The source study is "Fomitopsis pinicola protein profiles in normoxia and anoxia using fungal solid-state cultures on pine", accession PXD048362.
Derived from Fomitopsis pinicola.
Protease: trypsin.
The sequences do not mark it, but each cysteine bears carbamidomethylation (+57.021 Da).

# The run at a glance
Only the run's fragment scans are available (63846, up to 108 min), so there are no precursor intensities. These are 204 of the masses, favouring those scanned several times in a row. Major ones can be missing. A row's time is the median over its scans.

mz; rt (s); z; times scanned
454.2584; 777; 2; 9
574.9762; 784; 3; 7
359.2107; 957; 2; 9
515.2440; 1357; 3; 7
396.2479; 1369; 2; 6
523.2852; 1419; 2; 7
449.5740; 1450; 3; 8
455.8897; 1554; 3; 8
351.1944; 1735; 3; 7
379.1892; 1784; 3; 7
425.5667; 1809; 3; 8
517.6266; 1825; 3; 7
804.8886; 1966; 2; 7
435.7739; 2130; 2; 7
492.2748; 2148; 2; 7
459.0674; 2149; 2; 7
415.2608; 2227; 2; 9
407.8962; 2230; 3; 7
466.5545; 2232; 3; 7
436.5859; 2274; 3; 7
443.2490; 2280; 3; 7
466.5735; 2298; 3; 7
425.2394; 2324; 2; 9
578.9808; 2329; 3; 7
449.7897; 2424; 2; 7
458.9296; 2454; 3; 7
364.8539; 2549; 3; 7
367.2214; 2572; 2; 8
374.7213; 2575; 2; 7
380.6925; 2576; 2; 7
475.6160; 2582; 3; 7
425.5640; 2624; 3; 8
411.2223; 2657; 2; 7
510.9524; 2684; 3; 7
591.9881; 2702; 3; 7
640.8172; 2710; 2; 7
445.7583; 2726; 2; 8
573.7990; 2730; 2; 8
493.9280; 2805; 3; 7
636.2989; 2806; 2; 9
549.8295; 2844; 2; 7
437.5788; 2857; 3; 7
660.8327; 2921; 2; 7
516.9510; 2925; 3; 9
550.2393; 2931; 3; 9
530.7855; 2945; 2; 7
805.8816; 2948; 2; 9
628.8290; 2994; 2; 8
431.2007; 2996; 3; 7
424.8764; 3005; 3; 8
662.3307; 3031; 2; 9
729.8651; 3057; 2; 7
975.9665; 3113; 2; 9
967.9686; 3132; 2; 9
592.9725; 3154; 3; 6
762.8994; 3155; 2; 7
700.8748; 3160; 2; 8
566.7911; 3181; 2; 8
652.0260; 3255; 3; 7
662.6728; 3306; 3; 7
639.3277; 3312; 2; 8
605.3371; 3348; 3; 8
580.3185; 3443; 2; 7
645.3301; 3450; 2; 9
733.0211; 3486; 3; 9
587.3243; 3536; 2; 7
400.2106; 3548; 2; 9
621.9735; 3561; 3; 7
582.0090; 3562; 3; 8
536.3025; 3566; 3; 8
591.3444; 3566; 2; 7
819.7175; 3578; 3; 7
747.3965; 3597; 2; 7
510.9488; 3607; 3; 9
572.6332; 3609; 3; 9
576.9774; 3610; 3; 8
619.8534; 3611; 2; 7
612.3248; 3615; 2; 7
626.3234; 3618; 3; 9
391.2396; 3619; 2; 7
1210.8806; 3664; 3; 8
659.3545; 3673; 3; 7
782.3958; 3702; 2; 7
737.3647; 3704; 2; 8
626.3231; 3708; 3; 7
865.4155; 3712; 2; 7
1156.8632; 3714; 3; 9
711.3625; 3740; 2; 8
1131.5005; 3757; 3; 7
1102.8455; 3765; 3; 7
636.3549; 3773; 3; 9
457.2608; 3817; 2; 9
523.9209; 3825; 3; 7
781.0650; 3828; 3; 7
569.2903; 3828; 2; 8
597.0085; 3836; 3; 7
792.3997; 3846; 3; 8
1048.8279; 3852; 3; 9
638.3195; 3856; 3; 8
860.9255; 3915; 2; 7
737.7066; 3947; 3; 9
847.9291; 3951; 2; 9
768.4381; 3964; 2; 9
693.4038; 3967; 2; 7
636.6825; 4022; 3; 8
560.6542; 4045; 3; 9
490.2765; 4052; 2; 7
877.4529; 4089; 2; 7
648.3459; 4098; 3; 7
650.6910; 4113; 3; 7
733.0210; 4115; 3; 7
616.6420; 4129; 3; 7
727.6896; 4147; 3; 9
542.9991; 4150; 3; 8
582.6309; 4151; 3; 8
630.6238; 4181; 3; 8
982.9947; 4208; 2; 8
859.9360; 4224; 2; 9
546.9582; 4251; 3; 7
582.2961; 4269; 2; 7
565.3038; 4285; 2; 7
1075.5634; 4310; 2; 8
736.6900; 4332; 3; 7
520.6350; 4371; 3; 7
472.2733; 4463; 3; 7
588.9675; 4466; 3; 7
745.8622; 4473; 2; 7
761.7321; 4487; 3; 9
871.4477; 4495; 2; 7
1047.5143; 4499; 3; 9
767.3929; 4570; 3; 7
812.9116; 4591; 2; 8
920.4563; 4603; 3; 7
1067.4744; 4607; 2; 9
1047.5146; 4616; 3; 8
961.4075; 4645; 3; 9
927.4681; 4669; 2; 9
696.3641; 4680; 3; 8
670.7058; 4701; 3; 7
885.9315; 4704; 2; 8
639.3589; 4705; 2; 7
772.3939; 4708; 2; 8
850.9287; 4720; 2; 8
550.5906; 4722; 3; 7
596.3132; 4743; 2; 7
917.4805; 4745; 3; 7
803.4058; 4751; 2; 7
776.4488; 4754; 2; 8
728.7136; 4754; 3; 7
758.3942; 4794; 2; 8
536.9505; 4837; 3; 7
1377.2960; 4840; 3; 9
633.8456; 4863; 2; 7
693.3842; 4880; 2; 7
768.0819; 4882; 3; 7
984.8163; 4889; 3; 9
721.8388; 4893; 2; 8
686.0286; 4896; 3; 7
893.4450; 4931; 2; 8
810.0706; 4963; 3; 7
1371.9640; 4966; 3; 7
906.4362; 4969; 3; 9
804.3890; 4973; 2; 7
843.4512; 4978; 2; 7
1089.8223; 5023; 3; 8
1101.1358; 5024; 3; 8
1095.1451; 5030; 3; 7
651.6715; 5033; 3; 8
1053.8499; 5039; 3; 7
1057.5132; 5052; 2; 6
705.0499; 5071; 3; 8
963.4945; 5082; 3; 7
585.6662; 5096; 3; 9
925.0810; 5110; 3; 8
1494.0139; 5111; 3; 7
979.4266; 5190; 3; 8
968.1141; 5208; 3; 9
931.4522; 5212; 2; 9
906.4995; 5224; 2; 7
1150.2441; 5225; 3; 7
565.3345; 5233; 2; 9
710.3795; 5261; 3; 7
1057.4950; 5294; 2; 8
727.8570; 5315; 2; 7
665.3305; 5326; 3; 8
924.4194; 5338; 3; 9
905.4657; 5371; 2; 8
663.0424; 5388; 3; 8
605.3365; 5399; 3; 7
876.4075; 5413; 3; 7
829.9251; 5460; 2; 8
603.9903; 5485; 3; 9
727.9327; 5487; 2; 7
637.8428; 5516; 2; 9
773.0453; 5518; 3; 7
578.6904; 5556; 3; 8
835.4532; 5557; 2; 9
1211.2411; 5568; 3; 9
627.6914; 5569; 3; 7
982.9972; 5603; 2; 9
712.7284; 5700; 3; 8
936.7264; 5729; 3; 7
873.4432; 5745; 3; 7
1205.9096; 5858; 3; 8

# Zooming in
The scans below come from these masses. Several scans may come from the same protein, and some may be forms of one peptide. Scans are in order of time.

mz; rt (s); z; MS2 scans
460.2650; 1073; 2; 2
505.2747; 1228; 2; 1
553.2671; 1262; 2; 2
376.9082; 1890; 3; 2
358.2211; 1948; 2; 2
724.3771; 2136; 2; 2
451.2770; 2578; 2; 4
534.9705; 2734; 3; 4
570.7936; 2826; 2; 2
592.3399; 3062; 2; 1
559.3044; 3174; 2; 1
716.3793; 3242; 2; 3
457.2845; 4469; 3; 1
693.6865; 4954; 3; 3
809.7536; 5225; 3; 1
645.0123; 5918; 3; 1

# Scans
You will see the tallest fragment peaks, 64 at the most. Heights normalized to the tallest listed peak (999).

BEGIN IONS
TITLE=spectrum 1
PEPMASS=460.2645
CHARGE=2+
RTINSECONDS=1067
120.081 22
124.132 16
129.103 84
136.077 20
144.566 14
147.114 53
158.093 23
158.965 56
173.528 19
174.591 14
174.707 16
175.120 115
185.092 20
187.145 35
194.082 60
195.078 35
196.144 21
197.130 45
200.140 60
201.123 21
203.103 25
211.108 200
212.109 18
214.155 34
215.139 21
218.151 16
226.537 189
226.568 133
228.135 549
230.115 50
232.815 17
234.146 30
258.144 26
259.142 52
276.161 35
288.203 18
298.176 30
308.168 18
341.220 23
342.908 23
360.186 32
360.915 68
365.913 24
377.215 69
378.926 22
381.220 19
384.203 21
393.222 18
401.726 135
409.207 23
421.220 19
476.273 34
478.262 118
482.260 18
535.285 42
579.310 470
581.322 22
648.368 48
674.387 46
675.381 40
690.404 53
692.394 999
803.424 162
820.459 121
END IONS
Peptide call: VQITTTTR
Estimated probability: 99%
Source protein: Glycoside hydrolase family 30 protein (DAEQUDRAFT_769171, A0A165LYQ1, Daedalea quercina)
Identified fragments: {"158.093": "y1-NH3", "175.120": "y1", "185.092": "int TT-H2O", "187.145": "int IT-CO", "197.130": "int IT-H2O", "200.140": "a2", "203.103": "int TT", "211.108": "b2-NH3", "215.139": "int IT", "228.135": "b2", "259.142": "y2-NH3", "341.220": "b3", "360.186": "y3-NH3", "377.215": "y3", "401.726": "y7-H2O^2", "478.262": "y4", "579.310": "y5", "674.387": "y6-H2O", "692.394": "y6", "803.424": "y7-NH3", "820.459": "y7"}

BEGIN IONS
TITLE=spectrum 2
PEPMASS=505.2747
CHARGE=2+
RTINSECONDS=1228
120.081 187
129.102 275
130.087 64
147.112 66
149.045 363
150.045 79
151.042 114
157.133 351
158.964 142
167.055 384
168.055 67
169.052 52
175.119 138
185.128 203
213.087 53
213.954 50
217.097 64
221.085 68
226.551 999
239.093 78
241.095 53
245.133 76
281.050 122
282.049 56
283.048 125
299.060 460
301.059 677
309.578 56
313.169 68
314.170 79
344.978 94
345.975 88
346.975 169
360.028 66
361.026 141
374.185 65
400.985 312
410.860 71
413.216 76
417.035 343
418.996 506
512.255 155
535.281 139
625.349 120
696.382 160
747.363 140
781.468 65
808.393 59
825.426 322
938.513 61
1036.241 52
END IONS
Peptide call: ALEALAHER
Estimated probability: 99%
Source protein: SEC7 domain-containing protein (FOMPIDRAFT_100615, S8E6D5, Fomitopsis schrenkii)
Identified fragments: {"157.133": "a2", "175.119": "y1", "185.128": "b2", "313.169": "y5^2", "314.170": "b3", "413.216": "y7^2", "512.255": "y4", "625.349": "y5", "696.382": "y6", "808.393": "y7-NH3", "825.426": "y7", "938.513": "y8"}

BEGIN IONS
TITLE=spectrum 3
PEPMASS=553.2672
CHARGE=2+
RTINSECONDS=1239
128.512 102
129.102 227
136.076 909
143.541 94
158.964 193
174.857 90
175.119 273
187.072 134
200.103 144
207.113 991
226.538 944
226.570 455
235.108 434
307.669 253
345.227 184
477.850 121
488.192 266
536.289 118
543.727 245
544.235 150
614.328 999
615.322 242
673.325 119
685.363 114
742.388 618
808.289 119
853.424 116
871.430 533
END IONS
Peptide call: AYEGAPGDVAR
Estimated probability: 99%
Source protein: Actin-related protein 2/3 complex subunit (FOMPIDRAFT_126100, S8EIM7, Fomitopsis schrenkii)
Identified fragments: {"136.076": "imm Y", "175.119": "y1", "187.072": "int EG", "207.113": "a2", "235.108": "b2", "307.669": "y6^2", "345.227": "y3", "614.328": "y6", "685.363": "y7", "742.388": "y8", "853.424": "y9-H2O", "871.430": "y9"}

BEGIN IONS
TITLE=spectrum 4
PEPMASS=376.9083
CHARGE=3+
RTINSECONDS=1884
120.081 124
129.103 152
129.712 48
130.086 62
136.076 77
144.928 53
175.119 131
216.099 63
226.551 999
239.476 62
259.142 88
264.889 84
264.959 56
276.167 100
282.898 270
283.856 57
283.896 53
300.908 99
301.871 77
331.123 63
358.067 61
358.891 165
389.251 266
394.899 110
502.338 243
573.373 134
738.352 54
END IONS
Peptide call: VKSQLAILTR
Estimated probability: 99%
Source protein: Aspartate aminotransferase (FOMPIDRAFT_1021172, S8EM07, Fomitopsis schrenkii)
Identified fragments: {"175.119": "y1", "259.142": "y2-NH3", "276.167": "y2", "389.251": "y3", "502.338": "y4", "573.373": "y5"}

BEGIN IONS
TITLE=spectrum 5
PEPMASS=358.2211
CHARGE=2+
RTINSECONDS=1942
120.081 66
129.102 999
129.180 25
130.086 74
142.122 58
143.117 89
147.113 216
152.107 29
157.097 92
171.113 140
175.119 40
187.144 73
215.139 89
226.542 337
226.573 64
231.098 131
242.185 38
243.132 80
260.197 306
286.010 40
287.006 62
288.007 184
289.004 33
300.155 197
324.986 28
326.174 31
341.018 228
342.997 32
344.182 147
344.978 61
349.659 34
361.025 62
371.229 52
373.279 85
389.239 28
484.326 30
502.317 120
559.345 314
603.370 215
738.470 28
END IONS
Peptide call: GVGIELK
Estimated probability: 85%
Source protein: Aspartate aminotransferase (FOMPIDRAFT_1021172, S8EM07, Fomitopsis schrenkii)
Identified fragments: {"129.102": "a2", "130.086": "y1-NH3", "143.117": "int GI-CO", "147.113": "y1", "157.097": "b2", "171.113": "int GI", "215.139": "int IE-CO", "242.185": "y2-H2O", "243.132": "int IE", "260.197": "y2", "300.155": "int GIE", "371.229": "y3-H2O", "389.239": "y3", "559.345": "y5"}

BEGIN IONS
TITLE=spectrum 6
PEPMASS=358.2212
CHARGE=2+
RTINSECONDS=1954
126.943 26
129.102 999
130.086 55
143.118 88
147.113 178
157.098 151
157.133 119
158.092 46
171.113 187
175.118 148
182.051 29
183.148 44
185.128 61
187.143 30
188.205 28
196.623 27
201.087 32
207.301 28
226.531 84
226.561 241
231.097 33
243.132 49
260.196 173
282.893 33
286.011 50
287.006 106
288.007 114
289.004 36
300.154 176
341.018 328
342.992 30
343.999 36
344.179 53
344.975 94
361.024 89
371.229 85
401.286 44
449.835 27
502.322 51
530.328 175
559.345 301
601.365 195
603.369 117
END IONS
The same precursor as scan 5 and at about the same time. Shared peaks include scan 5's b2, y1, y2 and y5.
Peptide call: GVGIELK
Estimated probability: 50%
Source protein: Aspartate aminotransferase (FOMPIDRAFT_1021172, S8EM07, Fomitopsis schrenkii), if the peptide is right
Identified fragments: {"129.102": "a2", "130.086": "y1-NH3", "147.113": "y1", "157.098": "b2", "260.196": "y2", "300.154": "int GIE", "371.229": "y3-H2O", "502.322": "y4", "559.345": "y5"}

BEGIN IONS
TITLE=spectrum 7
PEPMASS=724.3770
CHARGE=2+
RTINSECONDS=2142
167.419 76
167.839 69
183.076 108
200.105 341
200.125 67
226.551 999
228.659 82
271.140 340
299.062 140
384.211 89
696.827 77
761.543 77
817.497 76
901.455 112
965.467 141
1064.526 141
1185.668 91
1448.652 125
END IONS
Peptide call: AQALVAQM(ox)TLEEK
Estimated probability: 75%
Not ruled out: AQALVAQM(ox)TIEEK (15%)
Source protein: Probable beta-glucosidase G (DAEQUDRAFT_766359, A0A165PLN2, Daedalea quercina)
Identified fragments (best match): {"183.076": "b2-NH3", "200.105": "b2", "271.140": "b3", "965.467": "y8", "1064.526": "y9"}

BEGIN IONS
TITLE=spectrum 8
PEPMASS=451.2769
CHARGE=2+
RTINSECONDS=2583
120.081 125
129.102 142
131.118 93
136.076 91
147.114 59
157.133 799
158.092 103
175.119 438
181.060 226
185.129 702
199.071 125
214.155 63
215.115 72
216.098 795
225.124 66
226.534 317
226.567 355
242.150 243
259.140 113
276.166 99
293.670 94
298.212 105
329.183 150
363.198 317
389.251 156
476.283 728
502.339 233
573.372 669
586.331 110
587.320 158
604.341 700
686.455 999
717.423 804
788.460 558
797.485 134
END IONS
Compared with scan 4, this peptide measures about 227.16 Da lighter. Shared peaks include scan 4's y1, y2, y3, y4 and y5.
Peptide call: SQLAILTR
Estimated probability: 99%
Source protein: Aspartate aminotransferase (FOMPIDRAFT_1021172, S8EM07, Fomitopsis schrenkii)
Identified fragments: {"158.092": "y1-NH3", "175.119": "y1", "199.071": "b2-NH3", "216.098": "b2", "259.140": "y2-NH3", "276.166": "y2", "298.212": "int LAI", "329.183": "b3", "389.251": "y3", "502.339": "y4", "573.372": "y5", "686.455": "y6", "797.485": "y7-NH3"}

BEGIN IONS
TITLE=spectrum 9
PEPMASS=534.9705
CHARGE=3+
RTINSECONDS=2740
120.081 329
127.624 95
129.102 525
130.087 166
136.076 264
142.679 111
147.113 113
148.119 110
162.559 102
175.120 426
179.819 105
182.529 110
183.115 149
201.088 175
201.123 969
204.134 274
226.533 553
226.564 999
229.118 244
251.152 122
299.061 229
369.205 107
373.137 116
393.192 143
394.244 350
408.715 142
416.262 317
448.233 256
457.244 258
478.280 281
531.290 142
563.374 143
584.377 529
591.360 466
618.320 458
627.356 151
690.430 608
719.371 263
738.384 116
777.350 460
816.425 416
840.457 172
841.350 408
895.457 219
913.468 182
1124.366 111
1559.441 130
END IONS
Peptide call: VGALHIVPPTSDAAVR
Estimated probability: 99%
Source protein: Aspartate aminotransferase (FOMPIDRAFT_1021172, S8EM07, Fomitopsis schrenkii)
Identified fragments: {"129.102": "a2", "175.120": "y1", "251.152": "int LH", "394.244": "b8^2", "408.715": "y8^2", "416.262": "y4", "448.233": "y9-H2O^2", "457.244": "y9^2", "478.280": "b5", "531.290": "y5", "591.360": "b6", "618.320": "y6", "690.430": "b7", "719.371": "y7", "816.425": "y8", "895.457": "y9-H2O", "913.468": "y9"}

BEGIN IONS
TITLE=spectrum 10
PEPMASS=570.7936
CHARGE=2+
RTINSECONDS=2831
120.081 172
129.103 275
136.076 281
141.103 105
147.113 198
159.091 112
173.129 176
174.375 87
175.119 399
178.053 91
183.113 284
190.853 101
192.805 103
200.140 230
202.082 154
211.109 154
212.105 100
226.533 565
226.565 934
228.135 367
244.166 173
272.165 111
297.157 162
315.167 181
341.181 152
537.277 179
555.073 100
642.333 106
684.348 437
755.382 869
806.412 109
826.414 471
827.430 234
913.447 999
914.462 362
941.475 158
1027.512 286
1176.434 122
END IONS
Peptide call: LNSAAFNTFR
Estimated probability: 99%
Source protein: Actin-related protein 2/3 complex subunit (FOMPIDRAFT_126100, S8EIM7, Fomitopsis schrenkii)
Identified fragments: {"120.081": "imm F", "175.119": "y1", "200.140": "a2", "202.082": "int NS", "211.109": "b2-NH3", "228.135": "b2", "297.157": "b3-H2O", "315.167": "b3", "537.277": "y4", "684.348": "y5", "755.382": "y6", "826.414": "y7", "913.447": "y8", "1027.512": "y9"}

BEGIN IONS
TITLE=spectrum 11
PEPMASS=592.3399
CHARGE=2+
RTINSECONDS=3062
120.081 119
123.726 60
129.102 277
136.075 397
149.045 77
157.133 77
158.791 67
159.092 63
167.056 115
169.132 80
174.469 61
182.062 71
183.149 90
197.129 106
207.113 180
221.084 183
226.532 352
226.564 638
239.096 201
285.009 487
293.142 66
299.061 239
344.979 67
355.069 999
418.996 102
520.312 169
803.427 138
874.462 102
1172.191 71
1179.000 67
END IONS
Peptide call: VPLAPADPIYK
Estimated probability: 90%
Source protein: Aspartate aminotransferase (FOMPIDRAFT_1021172, S8EM07, Fomitopsis schrenkii)
Identified fragments: {"129.102": "y1-H2O", "136.075": "imm Y", "169.132": "a2", "197.129": "b2", "520.312": "y4", "803.427": "y7", "874.462": "y8"}

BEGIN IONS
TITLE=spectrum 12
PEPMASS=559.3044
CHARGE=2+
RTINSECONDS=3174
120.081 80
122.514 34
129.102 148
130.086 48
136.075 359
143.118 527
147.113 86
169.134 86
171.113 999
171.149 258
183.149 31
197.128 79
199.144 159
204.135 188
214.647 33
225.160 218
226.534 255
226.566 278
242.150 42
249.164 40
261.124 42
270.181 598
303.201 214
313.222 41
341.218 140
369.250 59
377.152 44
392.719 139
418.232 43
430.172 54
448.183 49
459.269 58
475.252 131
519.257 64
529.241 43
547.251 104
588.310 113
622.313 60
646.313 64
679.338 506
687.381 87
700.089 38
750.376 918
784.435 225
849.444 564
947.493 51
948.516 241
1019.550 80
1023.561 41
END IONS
Peptide call: GIYPVEGLGGR
Estimated probability: 90%
Source protein: SEC7 domain-containing protein (FOMPIDRAFT_100615, S8E6D5, Fomitopsis schrenkii)
Identified fragments: {"136.075": "imm Y", "143.118": "a2", "171.113": "b2", "392.719": "y8^2", "459.269": "y5", "588.310": "y6", "687.381": "y7", "784.435": "y8", "947.493": "y9"}

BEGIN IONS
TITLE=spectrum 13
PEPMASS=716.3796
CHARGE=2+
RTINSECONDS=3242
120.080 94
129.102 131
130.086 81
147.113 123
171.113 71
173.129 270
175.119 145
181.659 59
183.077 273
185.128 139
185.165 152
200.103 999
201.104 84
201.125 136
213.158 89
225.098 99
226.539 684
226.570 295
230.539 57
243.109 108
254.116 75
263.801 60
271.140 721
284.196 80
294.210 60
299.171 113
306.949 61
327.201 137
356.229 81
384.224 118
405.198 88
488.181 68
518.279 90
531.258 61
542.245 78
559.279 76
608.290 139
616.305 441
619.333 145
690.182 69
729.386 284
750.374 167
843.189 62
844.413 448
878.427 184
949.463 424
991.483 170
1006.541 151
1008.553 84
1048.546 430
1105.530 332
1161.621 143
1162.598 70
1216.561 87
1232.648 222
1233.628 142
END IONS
Peptide call: AQALVAQMTLEEK
Estimated probability: 85%
Not ruled out: AQALVAQMTIEEK (15%)
Source protein: Probable beta-glucosidase G (DAEQUDRAFT_766359, A0A165PLN2, Daedalea quercina)
Identified fragments (best match): {"129.102": "y1-H2O", "130.086": "y1-NH3", "147.113": "y1", "171.113": "int VA", "183.077": "b2-NH3", "185.128": "int AL", "185.165": "int LV-CO", "200.103": "b2", "213.158": "int LV", "254.116": "b3-NH3", "271.140": "b3", "284.196": "int ALV", "299.171": "int VAQ", "356.229": "a4", "384.224": "b4", "405.198": "y3", "518.279": "y4", "619.333": "y5", "750.374": "y6", "878.427": "y7", "949.463": "y8", "1048.546": "y9", "1161.621": "y10", "1232.648": "y11"}
Likely also present: SLQNFDIGGPTER (2+, m/z 717.35): y1 175.119, b2 201.125, y5 559.279, y6 616.305, y7 729.386, y8 844.413, y9 991.483, y10 1105.530

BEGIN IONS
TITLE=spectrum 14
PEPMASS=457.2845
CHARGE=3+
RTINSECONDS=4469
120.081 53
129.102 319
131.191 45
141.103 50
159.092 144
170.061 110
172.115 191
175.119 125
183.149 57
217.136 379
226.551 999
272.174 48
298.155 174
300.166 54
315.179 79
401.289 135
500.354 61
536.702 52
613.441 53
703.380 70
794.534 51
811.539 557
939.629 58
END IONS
Peptide call: MIWKPTLVLLR
Estimated probability: 99%
Source protein: Actin-related protein 2/3 complex subunit (FOMPIDRAFT_126100, S8EIM7, Fomitopsis schrenkii)
Identified fragments: {"159.092": "imm W", "175.119": "y1", "217.136": "a2", "401.289": "y3", "500.354": "y4", "613.441": "y5", "811.539": "y7", "939.629": "y8"}

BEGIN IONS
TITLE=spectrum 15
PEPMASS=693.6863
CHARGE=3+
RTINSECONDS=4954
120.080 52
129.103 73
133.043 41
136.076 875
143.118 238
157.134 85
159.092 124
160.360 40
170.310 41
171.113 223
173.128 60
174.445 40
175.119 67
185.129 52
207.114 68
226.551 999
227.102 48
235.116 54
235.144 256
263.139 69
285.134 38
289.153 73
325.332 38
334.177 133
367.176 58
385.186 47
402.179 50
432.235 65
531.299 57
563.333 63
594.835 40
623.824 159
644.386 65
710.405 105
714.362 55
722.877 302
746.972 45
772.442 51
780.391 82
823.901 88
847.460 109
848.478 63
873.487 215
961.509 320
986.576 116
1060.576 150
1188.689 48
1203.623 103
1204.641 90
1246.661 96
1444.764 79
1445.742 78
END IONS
Peptide call: VAYVSDPTWVNHFQIFR
Estimated probability: 99%
Source protein: Aspartate aminotransferase (FOMPIDRAFT_1021172, S8EM07, Fomitopsis schrenkii)
Identified fragments: {"120.080": "imm F", "136.076": "imm Y", "143.118": "a2", "159.092": "imm W", "171.113": "b2", "175.119": "y1", "235.144": "int YV-CO", "263.139": "int YV", "285.134": "int HF", "334.177": "b3", "367.176": "int PTW-H2O", "385.186": "int PTW", "563.333": "y4", "623.824": "y9^2", "710.405": "y5", "714.362": "y11-NH3^2", "722.877": "y11^2", "780.391": "y12^2", "823.901": "y13^2", "847.460": "y6", "961.509": "y7", "1060.576": "y8", "1246.661": "y9", "1444.764": "y11"}
Likely also present: ALGCLTQLVWAR (2+, m/z 694.38): b2 185.129, b4 402.179, y3 432.235, y5 644.386, y8 986.576

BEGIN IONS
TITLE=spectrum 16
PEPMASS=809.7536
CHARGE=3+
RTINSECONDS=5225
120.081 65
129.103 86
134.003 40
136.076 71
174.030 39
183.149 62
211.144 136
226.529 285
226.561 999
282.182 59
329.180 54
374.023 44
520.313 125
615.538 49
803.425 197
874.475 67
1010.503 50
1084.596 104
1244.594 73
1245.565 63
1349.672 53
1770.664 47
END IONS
Against scan 11, this peptide measures about 1243.57 Da heavier. Shared peaks include that scan's y4, y7 and y8.
Peptide call: (ac)-STVQVEKWEDVPLAPADPIYK
Estimated probability: 90%
Source protein: Aspartate aminotransferase (FOMPIDRAFT_1021172, S8EM07, Fomitopsis schrenkii)
Identified fragments: {"129.103": "y1-H2O", "136.076": "imm Y", "282.182": "int PLA", "329.180": "int TVQ", "520.313": "y4", "803.425": "y7", "874.475": "y8", "1084.596": "y10", "1244.594": "b10"}

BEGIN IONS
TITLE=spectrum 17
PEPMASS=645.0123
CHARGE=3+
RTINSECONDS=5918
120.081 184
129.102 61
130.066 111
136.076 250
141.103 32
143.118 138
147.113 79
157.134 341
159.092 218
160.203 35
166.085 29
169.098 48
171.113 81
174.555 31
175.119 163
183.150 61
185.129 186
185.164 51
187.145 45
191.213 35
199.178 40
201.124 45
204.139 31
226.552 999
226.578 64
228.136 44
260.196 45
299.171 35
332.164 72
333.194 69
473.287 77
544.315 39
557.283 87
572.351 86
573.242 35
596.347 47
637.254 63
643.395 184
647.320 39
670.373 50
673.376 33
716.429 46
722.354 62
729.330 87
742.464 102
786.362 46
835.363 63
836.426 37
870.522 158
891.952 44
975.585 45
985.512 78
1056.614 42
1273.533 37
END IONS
Peptide call: IPAYVQYLTDVISHWK
Estimated probability: 90%
Source protein: Glycoside hydrolase family 30 protein (DAEQUDRAFT_769171, A0A165LYQ1, Daedalea quercina)
Identified fragments: {"129.102": "y1-H2O", "136.076": "imm Y", "147.113": "y1", "159.092": "imm W", "183.150": "a2", "333.194": "y2", "544.315": "b5", "557.283": "y4", "670.373": "y5", "985.512": "y8"}

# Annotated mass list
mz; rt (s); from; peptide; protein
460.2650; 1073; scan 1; VQITTTTR; Glycoside hydrolase family 30 protein (A0A165LYQ1)
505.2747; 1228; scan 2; ALEALAHER; SEC7 domain-containing protein (S8E6D5)
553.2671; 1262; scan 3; AYEGAPGDVAR; Actin-related protein 2/3 complex subunit (S8EIM7)
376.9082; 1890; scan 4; VKSQLAILTR; Aspartate aminotransferase (S8EM07)
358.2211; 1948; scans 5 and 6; GVGIELK; Aspartate aminotransferase (S8EM07)
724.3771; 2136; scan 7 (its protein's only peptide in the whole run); AQALVAQM(ox)TLEEK (I or L uncertain); Probable beta-glucosidase G (A0A165PLN2) (rests on one peptide)
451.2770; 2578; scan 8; SQLAILTR; Aspartate aminotransferase (S8EM07)
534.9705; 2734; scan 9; VGALHIVPPTSDAAVR; Aspartate aminotransferase (S8EM07)
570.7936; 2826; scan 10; LNSAAFNTFR; Actin-related protein 2/3 complex subunit (S8EIM7)
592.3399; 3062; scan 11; VPLAPADPIYK; Aspartate aminotransferase (S8EM07)
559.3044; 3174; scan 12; GIYPVEGLGGR; SEC7 domain-containing protein (S8E6D5)
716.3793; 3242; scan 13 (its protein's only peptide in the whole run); AQALVAQMTLEEK; Probable beta-glucosidase G (A0A165PLN2) (rests on one peptide)
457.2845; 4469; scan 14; MIWKPTLVLLR; Actin-related protein 2/3 complex subunit (S8EIM7)
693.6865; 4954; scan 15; VAYVSDPTWVNHFQIFR; Aspartate aminotransferase (S8EM07)
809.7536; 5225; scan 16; (ac)-STVQVEKWEDVPLAPADPIYK; Aspartate aminotransferase (S8EM07)
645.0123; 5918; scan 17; IPAYVQYLTDVISHWK; Glycoside hydrolase family 30 protein (A0A165LYQ1)

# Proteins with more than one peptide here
- Scans 1 and 17: 2 peptides of Glycoside hydrolase family 30 protein (DAEQUDRAFT_769171, A0A165LYQ1, Daedalea quercina). These scans cover residues 19-26 and 148-163 of its 505 residues.
- Scans 2 and 12: 2 peptides of SEC7 domain-containing protein (FOMPIDRAFT_100615, S8E6D5, Fomitopsis schrenkii). These scans cover residues 496-506 and 1015-1023 of its 1487 residues.
- Scans 3, 10 and 14: 3 peptides of Actin-related protein 2/3 complex subunit (FOMPIDRAFT_126100, S8EIM7, Fomitopsis schrenkii). These scans cover residues 95-105, 321-330 and 365-375 of its 411 residues.
- Scans 4, 5, 8, 9, 11, 15 and 16: 7 peptides of Aspartate aminotransferase (FOMPIDRAFT_1021172, S8EM07, Fomitopsis schrenkii). These scans cover residues 2-22, 134-157 and 268-293 of its 414 residues. Scan 6 may belong here too.